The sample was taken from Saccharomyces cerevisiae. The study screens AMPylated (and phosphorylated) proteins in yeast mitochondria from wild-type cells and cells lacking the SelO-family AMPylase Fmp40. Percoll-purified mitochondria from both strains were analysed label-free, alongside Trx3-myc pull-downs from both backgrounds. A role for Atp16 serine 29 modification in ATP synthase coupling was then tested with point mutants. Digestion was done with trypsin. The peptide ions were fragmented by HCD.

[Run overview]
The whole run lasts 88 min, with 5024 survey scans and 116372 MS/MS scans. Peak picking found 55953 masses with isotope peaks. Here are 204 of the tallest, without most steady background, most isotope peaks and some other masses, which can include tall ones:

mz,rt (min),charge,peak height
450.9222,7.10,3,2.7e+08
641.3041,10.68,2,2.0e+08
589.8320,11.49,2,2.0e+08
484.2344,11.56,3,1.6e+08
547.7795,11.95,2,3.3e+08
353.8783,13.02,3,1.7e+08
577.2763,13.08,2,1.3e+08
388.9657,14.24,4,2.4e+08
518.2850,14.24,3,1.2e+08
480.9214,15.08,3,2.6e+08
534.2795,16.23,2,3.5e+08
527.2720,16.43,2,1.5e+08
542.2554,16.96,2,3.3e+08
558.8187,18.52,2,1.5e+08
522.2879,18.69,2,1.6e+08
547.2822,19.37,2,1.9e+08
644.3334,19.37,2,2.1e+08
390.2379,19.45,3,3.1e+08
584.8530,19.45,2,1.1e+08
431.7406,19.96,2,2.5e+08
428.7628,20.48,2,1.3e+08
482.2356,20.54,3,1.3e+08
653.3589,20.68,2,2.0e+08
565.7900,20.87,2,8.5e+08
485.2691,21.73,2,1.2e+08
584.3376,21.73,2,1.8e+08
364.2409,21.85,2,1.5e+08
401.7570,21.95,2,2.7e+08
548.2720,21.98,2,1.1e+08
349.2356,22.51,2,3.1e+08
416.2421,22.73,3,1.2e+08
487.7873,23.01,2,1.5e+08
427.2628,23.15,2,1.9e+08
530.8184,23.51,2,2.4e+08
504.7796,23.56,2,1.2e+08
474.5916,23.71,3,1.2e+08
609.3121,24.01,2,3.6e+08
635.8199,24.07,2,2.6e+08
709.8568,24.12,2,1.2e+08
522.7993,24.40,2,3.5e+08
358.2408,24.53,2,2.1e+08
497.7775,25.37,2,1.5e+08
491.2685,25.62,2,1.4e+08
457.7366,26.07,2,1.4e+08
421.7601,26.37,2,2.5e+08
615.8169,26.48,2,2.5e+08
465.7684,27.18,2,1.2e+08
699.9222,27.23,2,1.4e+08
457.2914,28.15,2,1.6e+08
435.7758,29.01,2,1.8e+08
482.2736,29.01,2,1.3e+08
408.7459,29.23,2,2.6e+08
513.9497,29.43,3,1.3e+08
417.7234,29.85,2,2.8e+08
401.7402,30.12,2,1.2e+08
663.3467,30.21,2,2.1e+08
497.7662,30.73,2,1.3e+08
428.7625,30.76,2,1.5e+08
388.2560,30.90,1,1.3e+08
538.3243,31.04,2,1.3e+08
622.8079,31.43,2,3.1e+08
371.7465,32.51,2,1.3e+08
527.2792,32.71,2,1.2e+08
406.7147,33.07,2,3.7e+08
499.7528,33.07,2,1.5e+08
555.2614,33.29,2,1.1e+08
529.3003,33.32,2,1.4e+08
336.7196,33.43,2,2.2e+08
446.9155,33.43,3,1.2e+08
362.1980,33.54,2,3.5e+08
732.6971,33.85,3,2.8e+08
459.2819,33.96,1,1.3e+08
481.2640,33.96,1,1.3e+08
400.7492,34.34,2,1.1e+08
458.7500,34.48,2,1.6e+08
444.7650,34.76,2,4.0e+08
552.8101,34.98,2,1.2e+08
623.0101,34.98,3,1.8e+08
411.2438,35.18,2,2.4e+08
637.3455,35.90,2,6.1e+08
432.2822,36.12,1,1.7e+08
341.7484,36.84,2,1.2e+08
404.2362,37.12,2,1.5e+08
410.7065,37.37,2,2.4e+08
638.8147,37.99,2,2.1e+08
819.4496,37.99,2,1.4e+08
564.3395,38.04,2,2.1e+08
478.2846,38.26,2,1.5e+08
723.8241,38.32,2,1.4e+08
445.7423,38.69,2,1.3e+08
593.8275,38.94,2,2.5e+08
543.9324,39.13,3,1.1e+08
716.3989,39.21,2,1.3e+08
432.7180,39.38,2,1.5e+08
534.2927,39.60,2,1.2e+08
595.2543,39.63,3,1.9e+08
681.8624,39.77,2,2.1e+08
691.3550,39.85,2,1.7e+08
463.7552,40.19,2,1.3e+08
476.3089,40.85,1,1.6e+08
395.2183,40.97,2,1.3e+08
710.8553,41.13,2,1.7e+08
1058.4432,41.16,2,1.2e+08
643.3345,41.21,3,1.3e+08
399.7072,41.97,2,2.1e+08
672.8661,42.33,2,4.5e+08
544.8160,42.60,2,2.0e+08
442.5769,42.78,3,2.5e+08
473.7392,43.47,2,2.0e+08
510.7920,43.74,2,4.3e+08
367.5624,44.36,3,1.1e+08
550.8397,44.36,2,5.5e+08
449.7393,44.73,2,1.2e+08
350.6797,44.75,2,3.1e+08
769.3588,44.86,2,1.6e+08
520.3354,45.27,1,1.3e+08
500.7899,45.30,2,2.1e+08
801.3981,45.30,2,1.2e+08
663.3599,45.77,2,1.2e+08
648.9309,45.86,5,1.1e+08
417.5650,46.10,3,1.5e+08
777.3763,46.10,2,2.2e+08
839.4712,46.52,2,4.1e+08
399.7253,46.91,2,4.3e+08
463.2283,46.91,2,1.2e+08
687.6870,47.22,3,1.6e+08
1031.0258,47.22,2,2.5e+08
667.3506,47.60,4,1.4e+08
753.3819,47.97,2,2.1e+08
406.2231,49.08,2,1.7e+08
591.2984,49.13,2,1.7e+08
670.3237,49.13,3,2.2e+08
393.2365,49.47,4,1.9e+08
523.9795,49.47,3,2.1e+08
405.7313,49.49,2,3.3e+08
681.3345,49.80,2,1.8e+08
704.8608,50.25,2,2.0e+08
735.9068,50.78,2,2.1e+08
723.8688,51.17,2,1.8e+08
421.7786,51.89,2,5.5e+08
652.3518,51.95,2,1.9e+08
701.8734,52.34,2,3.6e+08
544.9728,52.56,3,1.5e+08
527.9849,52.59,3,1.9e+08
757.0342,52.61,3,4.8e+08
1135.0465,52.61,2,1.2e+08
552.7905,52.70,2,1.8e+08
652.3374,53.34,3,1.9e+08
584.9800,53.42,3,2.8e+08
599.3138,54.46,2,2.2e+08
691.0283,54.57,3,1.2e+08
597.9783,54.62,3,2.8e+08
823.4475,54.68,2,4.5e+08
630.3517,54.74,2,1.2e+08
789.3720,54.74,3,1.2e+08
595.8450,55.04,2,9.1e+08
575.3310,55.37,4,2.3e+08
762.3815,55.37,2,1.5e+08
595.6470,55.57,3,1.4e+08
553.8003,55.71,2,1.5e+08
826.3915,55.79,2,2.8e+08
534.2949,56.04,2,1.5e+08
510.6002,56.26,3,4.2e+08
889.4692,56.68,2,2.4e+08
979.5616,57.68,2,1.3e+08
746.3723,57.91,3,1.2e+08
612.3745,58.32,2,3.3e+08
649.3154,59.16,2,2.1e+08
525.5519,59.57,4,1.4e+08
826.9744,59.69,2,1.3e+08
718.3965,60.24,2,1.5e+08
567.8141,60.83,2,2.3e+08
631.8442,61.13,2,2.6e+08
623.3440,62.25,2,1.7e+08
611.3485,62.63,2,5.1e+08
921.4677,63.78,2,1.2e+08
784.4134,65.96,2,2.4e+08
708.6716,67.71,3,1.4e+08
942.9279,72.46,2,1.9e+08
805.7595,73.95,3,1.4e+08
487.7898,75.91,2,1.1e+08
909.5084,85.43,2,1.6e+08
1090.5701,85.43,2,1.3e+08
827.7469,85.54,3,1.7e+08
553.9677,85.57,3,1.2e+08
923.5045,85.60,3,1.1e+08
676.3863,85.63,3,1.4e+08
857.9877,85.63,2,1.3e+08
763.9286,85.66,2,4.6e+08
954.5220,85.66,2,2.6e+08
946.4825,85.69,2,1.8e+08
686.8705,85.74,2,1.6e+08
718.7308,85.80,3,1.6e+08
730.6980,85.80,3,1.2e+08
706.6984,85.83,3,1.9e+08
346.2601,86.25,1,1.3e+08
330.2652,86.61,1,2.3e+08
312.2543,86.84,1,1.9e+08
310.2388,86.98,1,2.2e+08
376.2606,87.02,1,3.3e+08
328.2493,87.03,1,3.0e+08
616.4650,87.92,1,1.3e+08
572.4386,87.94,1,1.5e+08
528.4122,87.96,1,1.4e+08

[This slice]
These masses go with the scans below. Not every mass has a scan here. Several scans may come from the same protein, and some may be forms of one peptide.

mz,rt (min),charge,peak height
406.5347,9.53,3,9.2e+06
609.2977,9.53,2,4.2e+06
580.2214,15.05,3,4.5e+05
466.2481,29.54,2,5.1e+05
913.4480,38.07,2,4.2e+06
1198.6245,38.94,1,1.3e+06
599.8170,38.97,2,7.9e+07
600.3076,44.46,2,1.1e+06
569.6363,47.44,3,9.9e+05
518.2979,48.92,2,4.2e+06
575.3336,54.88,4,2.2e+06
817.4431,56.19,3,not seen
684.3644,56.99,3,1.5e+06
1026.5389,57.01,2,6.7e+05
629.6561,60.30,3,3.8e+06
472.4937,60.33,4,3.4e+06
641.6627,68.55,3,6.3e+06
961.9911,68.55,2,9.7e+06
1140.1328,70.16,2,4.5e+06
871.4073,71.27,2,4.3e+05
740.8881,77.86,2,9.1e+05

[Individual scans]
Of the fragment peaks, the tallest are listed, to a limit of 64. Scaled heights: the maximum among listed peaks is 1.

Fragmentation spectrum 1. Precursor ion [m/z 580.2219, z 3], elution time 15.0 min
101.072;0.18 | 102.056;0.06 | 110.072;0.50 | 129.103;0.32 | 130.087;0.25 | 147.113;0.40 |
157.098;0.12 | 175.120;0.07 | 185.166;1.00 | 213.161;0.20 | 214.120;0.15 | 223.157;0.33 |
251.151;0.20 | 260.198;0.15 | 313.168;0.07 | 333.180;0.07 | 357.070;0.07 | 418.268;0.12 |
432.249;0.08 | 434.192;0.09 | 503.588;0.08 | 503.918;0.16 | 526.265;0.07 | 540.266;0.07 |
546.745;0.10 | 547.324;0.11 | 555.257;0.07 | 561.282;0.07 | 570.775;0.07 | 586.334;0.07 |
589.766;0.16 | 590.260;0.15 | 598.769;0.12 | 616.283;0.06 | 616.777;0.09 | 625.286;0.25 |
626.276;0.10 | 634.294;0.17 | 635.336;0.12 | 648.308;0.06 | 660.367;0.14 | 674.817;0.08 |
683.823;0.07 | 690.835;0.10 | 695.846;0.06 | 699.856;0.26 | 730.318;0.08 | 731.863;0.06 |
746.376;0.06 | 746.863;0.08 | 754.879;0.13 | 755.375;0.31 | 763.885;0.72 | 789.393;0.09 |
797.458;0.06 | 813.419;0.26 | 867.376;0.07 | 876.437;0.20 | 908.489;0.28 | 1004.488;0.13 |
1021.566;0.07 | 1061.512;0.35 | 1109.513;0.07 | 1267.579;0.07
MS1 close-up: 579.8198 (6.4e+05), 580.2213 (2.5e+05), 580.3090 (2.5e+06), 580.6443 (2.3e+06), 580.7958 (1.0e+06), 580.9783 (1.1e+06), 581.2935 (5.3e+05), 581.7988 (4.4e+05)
Candidate: unknown

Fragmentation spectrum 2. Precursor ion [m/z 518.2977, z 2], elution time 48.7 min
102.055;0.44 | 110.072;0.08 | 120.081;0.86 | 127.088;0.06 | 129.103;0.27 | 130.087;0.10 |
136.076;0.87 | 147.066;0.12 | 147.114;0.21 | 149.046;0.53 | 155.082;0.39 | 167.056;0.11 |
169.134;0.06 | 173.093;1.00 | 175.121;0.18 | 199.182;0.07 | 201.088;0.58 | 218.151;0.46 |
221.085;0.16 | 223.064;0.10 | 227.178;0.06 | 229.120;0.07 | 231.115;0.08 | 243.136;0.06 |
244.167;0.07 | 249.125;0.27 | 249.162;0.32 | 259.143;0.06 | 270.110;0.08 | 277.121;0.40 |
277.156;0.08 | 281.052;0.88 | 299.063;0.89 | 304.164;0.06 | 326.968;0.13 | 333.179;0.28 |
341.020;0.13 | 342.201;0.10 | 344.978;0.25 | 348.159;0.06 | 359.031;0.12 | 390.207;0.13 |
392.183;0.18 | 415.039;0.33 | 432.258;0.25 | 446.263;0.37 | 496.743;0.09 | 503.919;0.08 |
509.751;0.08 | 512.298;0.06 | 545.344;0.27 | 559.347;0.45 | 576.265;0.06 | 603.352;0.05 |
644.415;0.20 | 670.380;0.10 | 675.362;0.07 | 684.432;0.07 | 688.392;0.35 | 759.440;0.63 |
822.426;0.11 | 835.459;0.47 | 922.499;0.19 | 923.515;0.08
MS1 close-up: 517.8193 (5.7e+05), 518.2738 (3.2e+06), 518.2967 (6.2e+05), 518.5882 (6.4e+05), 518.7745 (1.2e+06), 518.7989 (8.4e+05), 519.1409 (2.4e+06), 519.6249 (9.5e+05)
Candidate: LYDVLGVTR (confident)
Protein: DnaJ protein homolog XDJ1 (XDJ1, P39102)
Annotated peaks: 136.076 is immonium Y, 175.121 is y_1, 249.162 is a_2, 259.143 is b_2-H2O, 277.156 is b_2, 392.183 is b_3, 432.258 is y_4, 545.344 is y_5, 644.415 is y_6, 759.440 is y_7, 922.499 is y_8
Likely co-fragmented peptide: AEFEILDAK (2+, m/z 518.27): 147.114 is y_1, 201.088 is b_2, 218.151 is y_2, 333.179 is y_3, 348.159 is b_3, 446.263 is y_4, 559.347 is y_5, 688.392 is y_6, 835.459 is y_7

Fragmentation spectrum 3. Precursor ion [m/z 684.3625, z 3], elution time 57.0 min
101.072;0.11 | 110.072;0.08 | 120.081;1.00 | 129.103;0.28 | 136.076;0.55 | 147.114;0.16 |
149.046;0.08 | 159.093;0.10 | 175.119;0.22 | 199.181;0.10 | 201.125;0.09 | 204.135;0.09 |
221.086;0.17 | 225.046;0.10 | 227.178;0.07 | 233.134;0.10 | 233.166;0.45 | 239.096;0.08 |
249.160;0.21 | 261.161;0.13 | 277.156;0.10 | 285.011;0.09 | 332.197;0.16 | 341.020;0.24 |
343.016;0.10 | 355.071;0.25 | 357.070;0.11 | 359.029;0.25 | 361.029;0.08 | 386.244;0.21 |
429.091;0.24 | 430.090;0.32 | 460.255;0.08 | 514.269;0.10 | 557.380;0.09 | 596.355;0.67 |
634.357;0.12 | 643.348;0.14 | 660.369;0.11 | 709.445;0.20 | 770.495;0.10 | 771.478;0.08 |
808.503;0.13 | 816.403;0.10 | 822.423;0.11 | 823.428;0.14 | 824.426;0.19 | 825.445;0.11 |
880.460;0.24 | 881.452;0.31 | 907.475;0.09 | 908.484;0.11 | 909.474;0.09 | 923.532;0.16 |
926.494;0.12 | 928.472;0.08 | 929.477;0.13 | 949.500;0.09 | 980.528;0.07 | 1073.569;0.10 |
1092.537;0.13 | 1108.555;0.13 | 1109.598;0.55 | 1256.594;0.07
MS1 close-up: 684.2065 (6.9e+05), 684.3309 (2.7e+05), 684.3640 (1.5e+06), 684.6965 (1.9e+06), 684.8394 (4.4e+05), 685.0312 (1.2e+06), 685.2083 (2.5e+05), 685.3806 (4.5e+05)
Candidate: KVYTGFGATFVGYSLQGAGK (probable)
Protein: Mitochondrial phosphate carrier protein 2 (PIC2, P40035)
Annotated peaks: 101.072 is immonium Q, 120.081 is immonium F, 129.103 is y_1-H2O, 136.076 is immonium Y, 147.114 is y_1, 204.135 is y_2, 332.197 is y_4, 460.255 is y_5, 643.348 is y_7-NH3, 660.369 is y_7, 822.423 is y_17-NH3++, 823.428 is y_8, 824.426 is b_8, 880.460 is y_9, 907.475 is b_9-H2O

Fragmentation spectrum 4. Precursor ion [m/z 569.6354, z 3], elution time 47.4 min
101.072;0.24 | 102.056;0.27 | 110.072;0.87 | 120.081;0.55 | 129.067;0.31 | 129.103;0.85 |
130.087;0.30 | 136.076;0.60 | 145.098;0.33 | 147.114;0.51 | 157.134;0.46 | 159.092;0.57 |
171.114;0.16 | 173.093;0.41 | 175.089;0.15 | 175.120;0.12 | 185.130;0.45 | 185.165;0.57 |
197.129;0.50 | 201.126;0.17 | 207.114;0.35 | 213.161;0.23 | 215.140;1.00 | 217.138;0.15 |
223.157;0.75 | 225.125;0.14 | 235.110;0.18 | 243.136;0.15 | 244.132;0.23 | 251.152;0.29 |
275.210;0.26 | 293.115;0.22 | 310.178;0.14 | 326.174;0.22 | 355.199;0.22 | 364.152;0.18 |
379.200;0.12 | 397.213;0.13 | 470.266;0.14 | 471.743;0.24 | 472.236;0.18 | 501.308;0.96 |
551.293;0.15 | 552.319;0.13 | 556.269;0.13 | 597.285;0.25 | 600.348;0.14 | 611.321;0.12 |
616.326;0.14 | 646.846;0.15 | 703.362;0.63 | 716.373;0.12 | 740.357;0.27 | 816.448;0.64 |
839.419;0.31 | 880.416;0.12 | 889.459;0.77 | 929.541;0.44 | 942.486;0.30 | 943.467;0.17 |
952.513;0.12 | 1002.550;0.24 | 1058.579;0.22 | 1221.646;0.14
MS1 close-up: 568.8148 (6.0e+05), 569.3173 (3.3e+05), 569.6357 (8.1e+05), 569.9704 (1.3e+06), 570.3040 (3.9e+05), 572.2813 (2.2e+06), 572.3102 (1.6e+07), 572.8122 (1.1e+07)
Candidate: EITAAYEILSDPEKK (confident)
Protein: DnaJ protein homolog XDJ1 (XDJ1, P39102)
Annotated peaks: 102.056 is a_1, 129.103 is y_1-H2O, 130.087 is y_1-NH3, 136.076 is immonium Y, 147.114 is y_1, 215.140 is a_2, 225.125 is b_2-H2O, 243.136 is b_2, 244.132 is internal TAA, 275.210 is y_2, 326.174 is b_3-H2O, 355.199 is internal PEK, 364.152 is internal AYE, 397.213 is b_4-H2O, 501.308 is y_4, 611.321 is y_10++, 616.326 is y_5, 646.846 is y_11++, 703.362 is y_6, 816.448 is y_7, 929.541 is y_8, 1058.579 is y_9, 1221.646 is y_10

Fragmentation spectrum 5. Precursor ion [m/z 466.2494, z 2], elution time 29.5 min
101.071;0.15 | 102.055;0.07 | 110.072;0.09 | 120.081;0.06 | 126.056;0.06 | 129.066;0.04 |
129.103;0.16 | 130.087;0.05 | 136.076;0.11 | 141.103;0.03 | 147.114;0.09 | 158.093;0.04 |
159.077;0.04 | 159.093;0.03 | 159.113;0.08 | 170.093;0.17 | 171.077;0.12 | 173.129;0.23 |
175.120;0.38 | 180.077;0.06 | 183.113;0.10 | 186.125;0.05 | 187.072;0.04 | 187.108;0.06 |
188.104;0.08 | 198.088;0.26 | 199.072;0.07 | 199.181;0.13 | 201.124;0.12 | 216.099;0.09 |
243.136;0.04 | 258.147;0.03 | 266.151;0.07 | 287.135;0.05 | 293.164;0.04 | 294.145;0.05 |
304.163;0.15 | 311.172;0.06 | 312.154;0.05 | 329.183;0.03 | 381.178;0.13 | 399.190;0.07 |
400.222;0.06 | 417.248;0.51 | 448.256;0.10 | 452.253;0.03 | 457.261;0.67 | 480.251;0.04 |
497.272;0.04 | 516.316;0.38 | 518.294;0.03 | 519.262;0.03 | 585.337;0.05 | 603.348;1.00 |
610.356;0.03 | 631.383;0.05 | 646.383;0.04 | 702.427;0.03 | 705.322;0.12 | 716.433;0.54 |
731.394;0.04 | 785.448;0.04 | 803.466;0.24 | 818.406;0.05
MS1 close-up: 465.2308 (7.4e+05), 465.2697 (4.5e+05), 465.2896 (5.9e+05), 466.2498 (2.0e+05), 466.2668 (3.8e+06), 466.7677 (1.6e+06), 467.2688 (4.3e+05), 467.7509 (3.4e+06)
Candidate: IIAN(+0.98)EGWK (likely)
Protein: Mitochondrial phosphate carrier protein 2 (PIC2, P40035), if the peptide is right
Annotated peaks: 102.055 is immonium E, 129.103 is y_1-H2O, 130.087 is y_1-NH3, 147.114 is y_1, 159.093 is immonium W, 199.181 is a_2, 519.262 is y_4, 705.322 is y_6, 818.406 is y_7

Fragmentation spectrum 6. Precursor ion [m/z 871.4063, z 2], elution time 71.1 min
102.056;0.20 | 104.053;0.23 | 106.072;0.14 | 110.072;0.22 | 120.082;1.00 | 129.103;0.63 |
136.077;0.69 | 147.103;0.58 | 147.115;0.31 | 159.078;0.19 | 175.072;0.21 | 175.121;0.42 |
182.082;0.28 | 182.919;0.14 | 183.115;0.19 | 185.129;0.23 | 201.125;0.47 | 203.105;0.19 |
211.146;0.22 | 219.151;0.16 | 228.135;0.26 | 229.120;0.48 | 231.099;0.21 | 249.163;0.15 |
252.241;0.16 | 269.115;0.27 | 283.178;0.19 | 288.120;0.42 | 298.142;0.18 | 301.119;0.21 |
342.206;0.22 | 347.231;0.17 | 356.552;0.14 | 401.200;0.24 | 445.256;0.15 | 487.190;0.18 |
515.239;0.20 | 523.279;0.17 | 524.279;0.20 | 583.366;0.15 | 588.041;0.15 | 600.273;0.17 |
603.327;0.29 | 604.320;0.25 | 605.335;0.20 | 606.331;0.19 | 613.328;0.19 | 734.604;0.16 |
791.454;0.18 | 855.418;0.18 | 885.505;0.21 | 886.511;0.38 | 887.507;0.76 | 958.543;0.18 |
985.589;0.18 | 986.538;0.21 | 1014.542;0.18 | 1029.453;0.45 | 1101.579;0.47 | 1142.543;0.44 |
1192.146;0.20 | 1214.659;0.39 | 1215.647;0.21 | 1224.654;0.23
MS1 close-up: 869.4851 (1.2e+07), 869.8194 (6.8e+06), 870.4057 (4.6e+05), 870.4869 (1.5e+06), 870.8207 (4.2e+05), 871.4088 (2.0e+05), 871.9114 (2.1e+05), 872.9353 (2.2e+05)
Candidate: TGEIAAGDEANILMSSY (confident)
Protein: Mitochondrial import inner membrane translocase subunit TIM44 (TIM44, Q01852)
Annotated peaks: 102.056 is immonium E, 104.053 is immonium M, 136.077 is immonium Y, 159.078 is b_2, 182.082 is y_1, 269.115 is y_2, 288.120 is b_3, 401.200 is b_4, 487.190 is y_4, 600.273 is y_5, 1029.453 is b_11, 1142.543 is b_12

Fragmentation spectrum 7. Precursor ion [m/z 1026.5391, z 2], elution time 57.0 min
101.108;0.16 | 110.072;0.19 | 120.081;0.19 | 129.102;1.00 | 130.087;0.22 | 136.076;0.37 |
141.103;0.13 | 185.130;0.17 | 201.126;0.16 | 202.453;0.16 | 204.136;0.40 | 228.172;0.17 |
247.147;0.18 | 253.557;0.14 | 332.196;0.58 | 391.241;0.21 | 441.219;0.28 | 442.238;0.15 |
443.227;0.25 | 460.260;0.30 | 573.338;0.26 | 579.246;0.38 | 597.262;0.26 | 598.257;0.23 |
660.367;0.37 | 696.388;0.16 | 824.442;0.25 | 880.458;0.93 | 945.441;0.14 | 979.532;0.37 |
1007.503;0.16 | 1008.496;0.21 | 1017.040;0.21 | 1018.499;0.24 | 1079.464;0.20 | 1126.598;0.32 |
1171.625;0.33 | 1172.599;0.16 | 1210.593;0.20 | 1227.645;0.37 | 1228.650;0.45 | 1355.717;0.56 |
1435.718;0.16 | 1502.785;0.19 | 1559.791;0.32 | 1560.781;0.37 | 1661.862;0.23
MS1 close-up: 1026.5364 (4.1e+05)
Candidate: KVYTGFGATFVGYSLQGAGK isolated at M+1 (confident)
Protein: Mitochondrial phosphate carrier protein 2 (PIC2, P40035)
Annotated peaks: 101.108 is a_1, 120.081 is immonium F, 129.102 is y_1-H2O, 130.087 is y_1-NH3, 136.076 is immonium Y, 201.126 is internal SL, 204.136 is y_2, 228.172 is b_2, 247.147 is internal FV, 332.196 is y_4, 391.241 is b_3, 443.227 is y_5-NH3, 460.260 is y_5, 573.338 is y_6, 660.367 is y_7, 696.388 is b_6, 824.442 is b_8, 880.458 is y_9, 979.532 is y_10, 1017.040 is precursor-H2O++, 1126.598 is y_11, 1171.625 is b_11, 1227.645 is y_12, 1228.650 is b_12, 1355.717 is y_14, 1502.785 is y_15, 1559.791 is y_16, 1560.781 is y_16 iso1

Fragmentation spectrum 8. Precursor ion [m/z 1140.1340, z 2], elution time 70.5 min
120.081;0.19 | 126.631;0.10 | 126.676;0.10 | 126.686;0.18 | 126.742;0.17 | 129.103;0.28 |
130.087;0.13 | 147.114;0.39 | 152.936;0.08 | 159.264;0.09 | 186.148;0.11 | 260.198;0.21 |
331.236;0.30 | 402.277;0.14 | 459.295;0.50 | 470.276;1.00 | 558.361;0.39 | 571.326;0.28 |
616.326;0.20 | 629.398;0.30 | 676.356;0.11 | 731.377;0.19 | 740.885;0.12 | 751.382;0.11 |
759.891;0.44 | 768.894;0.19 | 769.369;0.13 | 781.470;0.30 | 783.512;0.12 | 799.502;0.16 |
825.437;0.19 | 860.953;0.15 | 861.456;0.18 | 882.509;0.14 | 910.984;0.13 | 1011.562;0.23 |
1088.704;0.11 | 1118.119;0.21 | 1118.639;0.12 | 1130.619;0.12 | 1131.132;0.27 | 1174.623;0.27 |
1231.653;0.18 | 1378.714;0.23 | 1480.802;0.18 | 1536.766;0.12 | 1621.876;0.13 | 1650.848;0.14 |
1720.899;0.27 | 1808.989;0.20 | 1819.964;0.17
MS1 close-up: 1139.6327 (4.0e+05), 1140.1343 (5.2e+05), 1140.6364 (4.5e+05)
Candidate: no reliable match

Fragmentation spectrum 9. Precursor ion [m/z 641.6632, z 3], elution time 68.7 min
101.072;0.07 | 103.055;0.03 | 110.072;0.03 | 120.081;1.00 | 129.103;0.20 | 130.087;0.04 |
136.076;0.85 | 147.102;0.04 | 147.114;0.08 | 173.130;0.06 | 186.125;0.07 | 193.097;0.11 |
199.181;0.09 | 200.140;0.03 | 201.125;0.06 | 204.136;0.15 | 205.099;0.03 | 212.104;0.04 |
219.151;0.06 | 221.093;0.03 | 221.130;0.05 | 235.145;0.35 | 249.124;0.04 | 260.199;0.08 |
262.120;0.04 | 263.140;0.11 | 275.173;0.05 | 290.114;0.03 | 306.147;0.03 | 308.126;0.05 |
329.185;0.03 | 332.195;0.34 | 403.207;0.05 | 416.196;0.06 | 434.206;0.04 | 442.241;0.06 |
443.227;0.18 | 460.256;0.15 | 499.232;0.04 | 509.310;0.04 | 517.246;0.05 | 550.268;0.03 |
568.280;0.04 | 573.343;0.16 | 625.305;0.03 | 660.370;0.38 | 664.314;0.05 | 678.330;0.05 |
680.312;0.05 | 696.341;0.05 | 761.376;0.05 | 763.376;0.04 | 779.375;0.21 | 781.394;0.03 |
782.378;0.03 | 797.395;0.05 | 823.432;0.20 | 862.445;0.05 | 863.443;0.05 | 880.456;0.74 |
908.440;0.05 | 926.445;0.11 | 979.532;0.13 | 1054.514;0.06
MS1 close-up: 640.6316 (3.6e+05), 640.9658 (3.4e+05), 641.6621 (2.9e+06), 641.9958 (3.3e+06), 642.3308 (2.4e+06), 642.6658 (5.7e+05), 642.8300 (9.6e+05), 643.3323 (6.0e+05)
Compared with scan 3, the neutral mass is about 128.10 Da lighter. The peaks in common include scan 3's y_1, y_2, y_4, y_5, y_7, y_8 and y_9. Shifted by that mass: scan 3's b_8 to 696.341 (b_7 here).
Candidate: VYTGFGATFVGYSLQGAGK (confident)
Protein: Mitochondrial phosphate carrier protein 2 (PIC2, P40035)
Annotated peaks: 101.072 is immonium Q, 120.081 is immonium F, 129.103 is y_1-H2O, 130.087 is y_1-NH3, 136.076 is immonium Y, 147.114 is y_1, 173.130 is internal SL-CO, 186.125 is y_2-H2O, 193.097 is internal GY-CO, 201.125 is internal SL, 204.136 is y_2, 205.099 is internal GF, 221.093 is internal GY, 221.130 is internal TF-CO, 235.145 is a_2, 249.124 is internal TF, 262.120 is internal GFG, 263.140 is b_2, 275.173 is y_3, 290.114 is internal GYS-H2O, 306.147 is internal TGF, 308.126 is internal GYS, 329.185 is internal SLQ, 332.195 is y_4, 403.207 is b_4-H2O, 443.227 is y_5-NH3, 460.256 is y_5, 550.268 is b_5-H2O, 568.280 is b_5, 573.343 is y_6, 625.305 is b_6, 660.370 is y_7, 678.330 is b_7-H2O, 696.341 is b_7, 779.375 is b_8-H2O, 797.395 is b_8, 823.432 is y_8, 862.445 is y_9-H2O, 863.443 is y_9-NH3, 880.456 is y_9, 926.445 is b_9-H2O, 979.532 is y_10

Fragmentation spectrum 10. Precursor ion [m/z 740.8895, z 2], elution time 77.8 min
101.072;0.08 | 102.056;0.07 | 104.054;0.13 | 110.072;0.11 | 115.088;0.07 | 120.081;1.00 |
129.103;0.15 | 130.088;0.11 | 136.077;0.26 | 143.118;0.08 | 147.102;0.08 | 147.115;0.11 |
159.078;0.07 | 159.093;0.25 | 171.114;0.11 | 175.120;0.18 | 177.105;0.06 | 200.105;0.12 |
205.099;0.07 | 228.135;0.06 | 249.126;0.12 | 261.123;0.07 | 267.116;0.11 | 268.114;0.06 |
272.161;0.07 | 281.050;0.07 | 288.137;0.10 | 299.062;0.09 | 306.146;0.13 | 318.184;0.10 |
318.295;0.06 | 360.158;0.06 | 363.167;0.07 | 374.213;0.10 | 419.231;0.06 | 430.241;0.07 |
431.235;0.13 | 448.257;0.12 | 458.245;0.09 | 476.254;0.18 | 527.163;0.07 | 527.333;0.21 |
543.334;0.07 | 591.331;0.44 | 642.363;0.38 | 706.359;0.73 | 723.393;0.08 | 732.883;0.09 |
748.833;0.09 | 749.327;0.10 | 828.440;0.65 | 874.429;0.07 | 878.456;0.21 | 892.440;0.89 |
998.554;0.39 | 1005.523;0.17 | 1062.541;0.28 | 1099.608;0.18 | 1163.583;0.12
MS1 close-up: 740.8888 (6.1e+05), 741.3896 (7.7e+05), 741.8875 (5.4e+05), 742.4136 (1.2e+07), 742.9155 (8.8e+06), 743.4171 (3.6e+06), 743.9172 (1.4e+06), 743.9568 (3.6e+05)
Candidate: IGFTGLWN(+0.98)GLM(+15.99)VR (confident)
Protein: Mitochondrial phosphate carrier protein 2 (PIC2, P40035)
Annotated peaks: 104.054 is immonium M, 120.081 is immonium F, 143.118 is a_2, 159.078 is internal TG, 159.093 is immonium W, 171.114 is b_2, 175.120 is y_1, 205.099 is internal GF, 249.126 is internal FT, 272.161 is internal TGL, 288.137 is internal GFT-H2O, 306.146 is internal GFT, 318.184 is b_3, 363.167 is internal GFTG, 419.231 is b_4, 448.257 is a_5, 458.245 is b_5-H2O, 476.254 is b_5, 527.333 is y_5-CH4SO, 591.331 is y_5, 642.363 is y_6-CH4SO, 706.359 is y_6, 828.440 is y_7-CH4SO, 892.440 is y_7, 998.554 is y_9-CH4SO, 1005.523 is y_8, 1062.541 is y_9, 1163.583 is y_10

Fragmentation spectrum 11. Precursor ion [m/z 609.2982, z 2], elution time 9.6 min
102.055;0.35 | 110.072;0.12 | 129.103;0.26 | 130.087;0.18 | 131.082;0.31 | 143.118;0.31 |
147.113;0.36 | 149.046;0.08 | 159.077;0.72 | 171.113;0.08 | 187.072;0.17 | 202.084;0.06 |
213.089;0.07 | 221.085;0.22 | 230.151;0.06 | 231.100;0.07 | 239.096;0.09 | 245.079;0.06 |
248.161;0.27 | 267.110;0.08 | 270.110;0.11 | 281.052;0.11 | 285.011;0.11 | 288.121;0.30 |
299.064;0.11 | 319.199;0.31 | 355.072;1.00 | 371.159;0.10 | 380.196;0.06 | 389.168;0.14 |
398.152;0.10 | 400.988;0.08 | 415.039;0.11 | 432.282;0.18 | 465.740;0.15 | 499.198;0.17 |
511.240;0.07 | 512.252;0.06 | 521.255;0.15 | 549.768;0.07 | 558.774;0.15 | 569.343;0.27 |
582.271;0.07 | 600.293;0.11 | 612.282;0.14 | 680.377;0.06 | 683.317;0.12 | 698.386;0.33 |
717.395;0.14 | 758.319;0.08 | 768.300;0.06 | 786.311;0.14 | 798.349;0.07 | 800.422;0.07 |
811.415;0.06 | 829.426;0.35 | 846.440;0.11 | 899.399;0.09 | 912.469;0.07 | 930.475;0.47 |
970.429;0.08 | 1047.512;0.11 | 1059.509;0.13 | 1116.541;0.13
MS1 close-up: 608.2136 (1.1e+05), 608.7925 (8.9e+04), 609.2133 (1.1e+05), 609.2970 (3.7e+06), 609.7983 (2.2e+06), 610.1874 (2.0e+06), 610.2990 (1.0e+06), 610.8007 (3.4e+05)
Candidate: TGETMEHIATK (confident)
Protein: Mitochondrial import inner membrane translocase subunit TIM44 (TIM44, Q01852)
Annotated peaks: 102.055 is immonium E, 110.072 is immonium H, 129.103 is y_1-H2O, 130.087 is y_1-NH3, 131.082 is a_2, 147.113 is y_1, 159.077 is b_2, 187.072 is internal GE, 213.089 is internal ET-H2O, 230.151 is y_2-H2O, 231.100 is internal ET, 248.161 is y_2, 267.110 is internal EH, 270.110 is b_3-H2O, 288.121 is b_3, 319.199 is y_3, 371.159 is b_4-H2O, 380.196 is internal EHI, 389.168 is b_4, 398.152 is internal MEH, 432.282 is y_4, 465.740 is y_8++, 499.198 is internal TMEH, 521.255 is y_9-H2O++, 549.768 is y_10-H2O++, 558.774 is y_10++, 569.343 is y_5, 600.293 is precursor-H2O++, 680.377 is y_6-H2O, 698.386 is y_6, 758.319 is a_7, 768.300 is b_7-H2O, 786.311 is b_7, 811.415 is y_7-H2O, 829.426 is y_7, 899.399 is b_8, 912.469 is y_8-H2O, 930.475 is y_8, 970.429 is b_9, 1059.509 is y_9, 1116.541 is y_10

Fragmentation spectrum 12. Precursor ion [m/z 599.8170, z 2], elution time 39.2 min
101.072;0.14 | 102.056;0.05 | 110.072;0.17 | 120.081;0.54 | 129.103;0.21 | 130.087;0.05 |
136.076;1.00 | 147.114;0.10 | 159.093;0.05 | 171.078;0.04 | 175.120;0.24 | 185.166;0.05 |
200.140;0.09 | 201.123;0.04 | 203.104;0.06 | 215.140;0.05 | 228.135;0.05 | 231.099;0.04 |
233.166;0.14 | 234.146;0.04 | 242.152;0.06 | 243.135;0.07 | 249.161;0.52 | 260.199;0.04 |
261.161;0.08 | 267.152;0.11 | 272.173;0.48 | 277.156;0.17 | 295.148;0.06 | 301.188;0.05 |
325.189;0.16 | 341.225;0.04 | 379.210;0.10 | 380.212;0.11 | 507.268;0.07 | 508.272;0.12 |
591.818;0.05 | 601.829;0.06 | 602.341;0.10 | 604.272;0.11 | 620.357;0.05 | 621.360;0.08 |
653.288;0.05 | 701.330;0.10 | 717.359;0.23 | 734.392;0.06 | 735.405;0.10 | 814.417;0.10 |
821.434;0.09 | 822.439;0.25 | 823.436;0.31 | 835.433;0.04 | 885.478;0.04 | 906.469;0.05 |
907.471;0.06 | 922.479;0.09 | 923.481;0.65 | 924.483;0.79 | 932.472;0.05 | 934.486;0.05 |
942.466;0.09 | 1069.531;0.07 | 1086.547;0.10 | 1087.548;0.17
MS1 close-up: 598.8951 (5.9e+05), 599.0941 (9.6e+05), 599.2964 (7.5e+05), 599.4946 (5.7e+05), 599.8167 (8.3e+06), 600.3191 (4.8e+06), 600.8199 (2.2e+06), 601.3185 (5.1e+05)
Candidate: LYTSNLQGFR (confident)
Protein: Mitochondrial phosphate carrier protein 2 (PIC2, P40035)
Annotated peaks: 101.072 is immonium Q, 120.081 is immonium F, 136.076 is immonium Y, 175.120 is y_1, 249.161 is a_2, 277.156 is b_2, 379.210 is y_3, 507.268 is y_4, 620.357 is y_5, 717.359 is y_6-NH3, 734.392 is y_6, 821.434 is y_7, 922.479 is y_8

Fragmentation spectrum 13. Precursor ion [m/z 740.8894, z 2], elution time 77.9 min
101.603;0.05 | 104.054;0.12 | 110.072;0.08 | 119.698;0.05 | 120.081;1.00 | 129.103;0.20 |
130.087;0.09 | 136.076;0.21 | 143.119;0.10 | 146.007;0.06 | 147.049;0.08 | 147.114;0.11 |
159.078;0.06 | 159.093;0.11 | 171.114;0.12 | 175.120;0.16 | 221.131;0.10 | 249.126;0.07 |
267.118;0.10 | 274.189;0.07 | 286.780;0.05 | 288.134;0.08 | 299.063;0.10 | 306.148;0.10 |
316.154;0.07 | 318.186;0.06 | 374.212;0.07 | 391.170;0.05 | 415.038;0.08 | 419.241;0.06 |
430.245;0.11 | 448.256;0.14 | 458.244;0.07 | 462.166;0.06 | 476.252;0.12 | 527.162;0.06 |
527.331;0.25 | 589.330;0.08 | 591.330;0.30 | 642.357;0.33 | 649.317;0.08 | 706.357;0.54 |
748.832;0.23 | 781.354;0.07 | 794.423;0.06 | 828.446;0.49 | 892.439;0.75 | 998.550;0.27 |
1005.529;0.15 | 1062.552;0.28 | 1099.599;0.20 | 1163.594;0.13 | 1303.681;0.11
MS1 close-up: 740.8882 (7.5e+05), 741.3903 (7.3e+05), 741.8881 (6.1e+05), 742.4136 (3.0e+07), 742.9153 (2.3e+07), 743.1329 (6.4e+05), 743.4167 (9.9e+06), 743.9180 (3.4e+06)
The same precursor as scan 10 and at about the same time. Recurring here: that scan's b_5, y_1, y_5, y_6, y_7, y_8, y_9 and y_10.
Candidate: IGFTGLWN(+0.98)GLM(+15.99)VR (confident)
Protein: Mitochondrial phosphate carrier protein 2 (PIC2, P40035)
Annotated peaks: 104.054 is immonium M, 120.081 is immonium F, 143.119 is a_2, 159.078 is internal TG, 159.093 is immonium W, 171.114 is b_2, 175.120 is y_1, 221.131 is internal FT-CO, 249.126 is internal FT, 274.189 is y_2, 288.134 is internal GFT-H2O, 306.148 is internal GFT, 318.186 is b_3, 448.256 is a_5, 458.244 is b_5-H2O, 476.252 is b_5, 527.331 is y_5-CH4SO, 589.330 is b_6, 591.330 is y_5, 642.357 is y_6-CH4SO, 706.357 is y_6, 828.446 is y_7-CH4SO, 892.439 is y_7, 998.550 is y_9-CH4SO, 1005.529 is y_8, 1062.552 is y_9, 1099.599 is y_10-CH4SO, 1163.594 is y_10, 1303.681 is y_12-CH4SO

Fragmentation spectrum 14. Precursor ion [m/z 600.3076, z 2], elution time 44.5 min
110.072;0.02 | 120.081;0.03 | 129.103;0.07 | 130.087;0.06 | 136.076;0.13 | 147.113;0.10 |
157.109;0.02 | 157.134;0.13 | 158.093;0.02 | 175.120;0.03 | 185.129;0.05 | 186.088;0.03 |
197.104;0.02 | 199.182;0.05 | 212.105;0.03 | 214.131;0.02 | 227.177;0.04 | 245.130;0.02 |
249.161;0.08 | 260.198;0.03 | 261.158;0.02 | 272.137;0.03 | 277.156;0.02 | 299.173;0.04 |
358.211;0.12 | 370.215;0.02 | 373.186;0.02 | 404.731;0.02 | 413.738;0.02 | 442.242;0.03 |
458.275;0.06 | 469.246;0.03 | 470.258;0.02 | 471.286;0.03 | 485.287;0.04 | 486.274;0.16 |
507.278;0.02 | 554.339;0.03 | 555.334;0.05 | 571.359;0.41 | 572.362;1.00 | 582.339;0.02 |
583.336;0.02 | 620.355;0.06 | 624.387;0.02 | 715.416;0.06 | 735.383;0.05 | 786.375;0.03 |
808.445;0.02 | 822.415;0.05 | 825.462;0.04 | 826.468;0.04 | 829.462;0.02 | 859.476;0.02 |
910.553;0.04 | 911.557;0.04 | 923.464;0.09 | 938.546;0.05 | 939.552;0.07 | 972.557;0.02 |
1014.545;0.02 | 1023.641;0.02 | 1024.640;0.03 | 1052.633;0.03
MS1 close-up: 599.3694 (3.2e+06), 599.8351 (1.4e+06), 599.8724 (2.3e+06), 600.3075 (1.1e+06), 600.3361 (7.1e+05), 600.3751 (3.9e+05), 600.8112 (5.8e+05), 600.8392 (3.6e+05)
Against scan 12, this peptide measures about 0.98 Da heavier. The peaks in common include scan 12's b_2, y_1 and y_5. Shifted by that mass: that scan's y_6 to 735.383, y_7 to 822.415, y_8 to 923.464.
Candidate: LYTSN(+0.98)LQGFR (likely)
Protein: Mitochondrial phosphate carrier protein 2 (PIC2, P40035), if the peptide is right
Annotated peaks: 120.081 is immonium F, 136.076 is immonium Y, 157.109 is y_1-H2O, 158.093 is y_1-NH3, 175.120 is y_1, 249.161 is a_2, 277.156 is b_2, 620.355 is y_5, 735.383 is y_6, 822.415 is y_7, 923.464 is y_8

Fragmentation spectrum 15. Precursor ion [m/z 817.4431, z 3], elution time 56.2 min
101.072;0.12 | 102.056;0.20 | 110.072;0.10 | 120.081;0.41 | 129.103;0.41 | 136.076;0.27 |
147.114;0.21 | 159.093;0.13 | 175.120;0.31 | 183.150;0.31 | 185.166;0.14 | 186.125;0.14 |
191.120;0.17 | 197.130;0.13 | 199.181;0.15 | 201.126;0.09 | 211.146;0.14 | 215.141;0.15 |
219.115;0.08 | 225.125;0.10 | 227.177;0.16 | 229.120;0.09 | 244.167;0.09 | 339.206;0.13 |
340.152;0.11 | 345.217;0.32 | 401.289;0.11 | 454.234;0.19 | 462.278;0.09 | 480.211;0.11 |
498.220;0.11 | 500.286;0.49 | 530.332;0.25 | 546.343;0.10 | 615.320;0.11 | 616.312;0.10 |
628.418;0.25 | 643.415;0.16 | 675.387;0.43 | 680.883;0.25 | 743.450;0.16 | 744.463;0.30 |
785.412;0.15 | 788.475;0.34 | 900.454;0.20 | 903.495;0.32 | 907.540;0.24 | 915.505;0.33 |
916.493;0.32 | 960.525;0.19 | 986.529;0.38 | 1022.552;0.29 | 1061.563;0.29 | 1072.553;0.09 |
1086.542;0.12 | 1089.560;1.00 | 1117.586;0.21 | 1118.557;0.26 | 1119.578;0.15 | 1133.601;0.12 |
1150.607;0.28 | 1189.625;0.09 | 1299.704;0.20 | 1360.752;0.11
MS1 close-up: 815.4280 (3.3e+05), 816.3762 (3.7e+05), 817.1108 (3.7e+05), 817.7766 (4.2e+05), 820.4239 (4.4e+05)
Candidate: RLYLELN(+0.98)GEPLQDYTLGKPTK isolated at M+1 (probable)
Protein: Mitochondrial hydrolase YKR070W (YKR070W, P36151)
Annotated peaks: 101.072 is immonium Q, 102.056 is immonium E, 129.103 is y_1-H2O, 136.076 is immonium Y, 147.114 is y_1, 339.206 is internal PLQ, 345.217 is y_3, 454.234 is internal PLQD, 530.332 is y_5, 546.343 is b_4, 643.415 is y_6, 675.387 is b_5, 680.883 is y_12++, 744.463 is y_7, 788.475 is b_6, 903.495 is b_7, 907.540 is y_8, 960.525 is b_8, 1022.552 is y_9, 1061.563 is a_9, 1072.553 is b_9-NH3, 1089.560 is b_9, 1133.601 is y_10-NH3, 1150.607 is y_10, 1299.704 is b_11, 1360.752 is y_12

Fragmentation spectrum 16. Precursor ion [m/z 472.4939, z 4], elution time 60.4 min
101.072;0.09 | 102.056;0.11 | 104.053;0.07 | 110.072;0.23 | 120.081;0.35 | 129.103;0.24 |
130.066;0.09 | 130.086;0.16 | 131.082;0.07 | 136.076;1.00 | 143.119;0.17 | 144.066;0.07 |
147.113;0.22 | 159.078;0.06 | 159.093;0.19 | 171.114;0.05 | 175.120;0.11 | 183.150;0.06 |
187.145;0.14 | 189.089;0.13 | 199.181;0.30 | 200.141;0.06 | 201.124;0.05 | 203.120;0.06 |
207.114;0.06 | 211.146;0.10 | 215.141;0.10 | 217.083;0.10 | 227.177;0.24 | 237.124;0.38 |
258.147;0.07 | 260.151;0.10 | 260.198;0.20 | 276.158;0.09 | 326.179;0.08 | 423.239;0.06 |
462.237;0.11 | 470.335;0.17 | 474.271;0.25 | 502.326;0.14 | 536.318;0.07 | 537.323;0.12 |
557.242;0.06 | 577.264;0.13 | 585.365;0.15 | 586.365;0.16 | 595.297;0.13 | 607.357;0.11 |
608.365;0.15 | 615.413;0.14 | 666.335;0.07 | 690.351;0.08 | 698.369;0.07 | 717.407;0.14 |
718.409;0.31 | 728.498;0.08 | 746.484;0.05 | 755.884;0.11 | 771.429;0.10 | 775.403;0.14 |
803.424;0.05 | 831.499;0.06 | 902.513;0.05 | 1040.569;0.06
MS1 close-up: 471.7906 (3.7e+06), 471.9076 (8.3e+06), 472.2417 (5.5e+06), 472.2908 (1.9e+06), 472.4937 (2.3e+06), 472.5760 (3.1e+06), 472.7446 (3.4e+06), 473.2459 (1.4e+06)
Candidate: LTYDFAHHVLIDWEK (confident)
Protein: Mitochondrial hydrolase YKR070W (YKR070W, P36151)
Annotated peaks: 102.056 is immonium E, 110.072 is immonium H, 120.081 is immonium F, 129.103 is y_1-H2O, 130.066 is y_2-NH3++, 130.086 is y_1-NH3, 136.076 is immonium Y, 147.113 is y_1, 159.093 is immonium W, 187.145 is a_2, 215.141 is b_2, 258.147 is y_2-H2O, 276.158 is y_2, 462.237 is y_3, 577.264 is y_4, 690.351 is y_5, 803.424 is y_6, 902.513 is y_7

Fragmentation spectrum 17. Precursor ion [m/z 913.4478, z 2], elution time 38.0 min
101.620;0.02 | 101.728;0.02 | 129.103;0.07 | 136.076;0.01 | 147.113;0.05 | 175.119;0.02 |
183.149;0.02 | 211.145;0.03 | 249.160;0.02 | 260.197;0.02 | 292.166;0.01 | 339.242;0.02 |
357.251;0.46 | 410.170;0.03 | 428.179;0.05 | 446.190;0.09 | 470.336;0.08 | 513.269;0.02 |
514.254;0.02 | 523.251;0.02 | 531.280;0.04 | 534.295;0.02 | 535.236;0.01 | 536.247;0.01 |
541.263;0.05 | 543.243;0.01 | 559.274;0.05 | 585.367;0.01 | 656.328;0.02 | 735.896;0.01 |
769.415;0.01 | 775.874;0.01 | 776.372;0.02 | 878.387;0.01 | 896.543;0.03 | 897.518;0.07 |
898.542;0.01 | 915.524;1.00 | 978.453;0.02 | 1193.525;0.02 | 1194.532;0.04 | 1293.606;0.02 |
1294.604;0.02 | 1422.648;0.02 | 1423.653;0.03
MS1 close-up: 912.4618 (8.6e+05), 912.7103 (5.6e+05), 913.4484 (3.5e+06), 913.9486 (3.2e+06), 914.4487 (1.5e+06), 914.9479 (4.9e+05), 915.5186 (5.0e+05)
Candidate: IYKEVSEVIDDGESSR (probable)
Protein: Mitochondrial import inner membrane translocase subunit TIM44 (TIM44, Q01852)
Annotated peaks: 136.076 is immonium Y, 175.119 is y_1, 249.160 is a_2, 534.295 is b_4, 878.387 is y_8, 1193.525 is y_11

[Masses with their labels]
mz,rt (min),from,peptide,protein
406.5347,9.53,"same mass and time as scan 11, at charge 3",TGETMEHIATK,TIM44
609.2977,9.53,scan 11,TGETMEHIATK,TIM44
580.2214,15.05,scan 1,unassigned,-
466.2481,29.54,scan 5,IIAN(+0.98)EGWK (uncertain),"PIC2, if the peptide is right"
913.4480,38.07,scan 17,IYKEVSEVIDDGESSR,TIM44
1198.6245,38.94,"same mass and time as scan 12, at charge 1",LYTSNLQGFR,PIC2
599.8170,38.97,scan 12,LYTSNLQGFR,PIC2
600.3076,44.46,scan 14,LYTSN(+0.98)LQGFR (uncertain),"PIC2, if the peptide is right"
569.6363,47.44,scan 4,EITAAYEILSDPEKK,XDJ1
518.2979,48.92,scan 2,LYDVLGVTR,XDJ1
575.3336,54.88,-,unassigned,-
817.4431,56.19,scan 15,RLYLELN(+0.98)GEPLQDYTLGKPTK isolated at M+1,YKR070W
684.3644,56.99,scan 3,KVYTGFGATFVGYSLQGAGK,PIC2
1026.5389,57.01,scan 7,KVYTGFGATFVGYSLQGAGK isolated at M+1,PIC2
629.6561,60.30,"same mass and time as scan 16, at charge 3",LTYDFAHHVLIDWEK,YKR070W
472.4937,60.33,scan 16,LTYDFAHHVLIDWEK,YKR070W
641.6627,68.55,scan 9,VYTGFGATFVGYSLQGAGK,PIC2
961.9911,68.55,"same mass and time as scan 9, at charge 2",VYTGFGATFVGYSLQGAGK,PIC2
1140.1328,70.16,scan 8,unassigned,-
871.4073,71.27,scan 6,TGEIAAGDEANILMSSY,TIM44
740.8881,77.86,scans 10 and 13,IGFTGLWN(+0.98)GLM(+15.99)VR,PIC2

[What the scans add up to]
- Scans 2 and 4: 2 peptides of DnaJ protein homolog XDJ1 (XDJ1, P39102). These scans cover residues 10-18 and 56-70 of its 459 residues.
- Scans 3, 7, 9, 10, 12 and 13: 4 peptides of Mitochondrial phosphate carrier protein 2 (PIC2, P40035). These scans cover residues 52-61, 71-90 and 260-272 of its 300 residues. Scans 5 and 14 may belong here too.
- Scans 6, 11 and 17: 3 peptides of Mitochondrial import inner membrane translocase subunit TIM44 (TIM44, Q01852). These scans cover residues 112-122, 155-170 and 382-398 of its 431 residues.
- Scans 15 and 16: 2 peptides of Mitochondrial hydrolase YKR070W (YKR070W, P36151). These scans cover residues 229-264 of its 352 residues.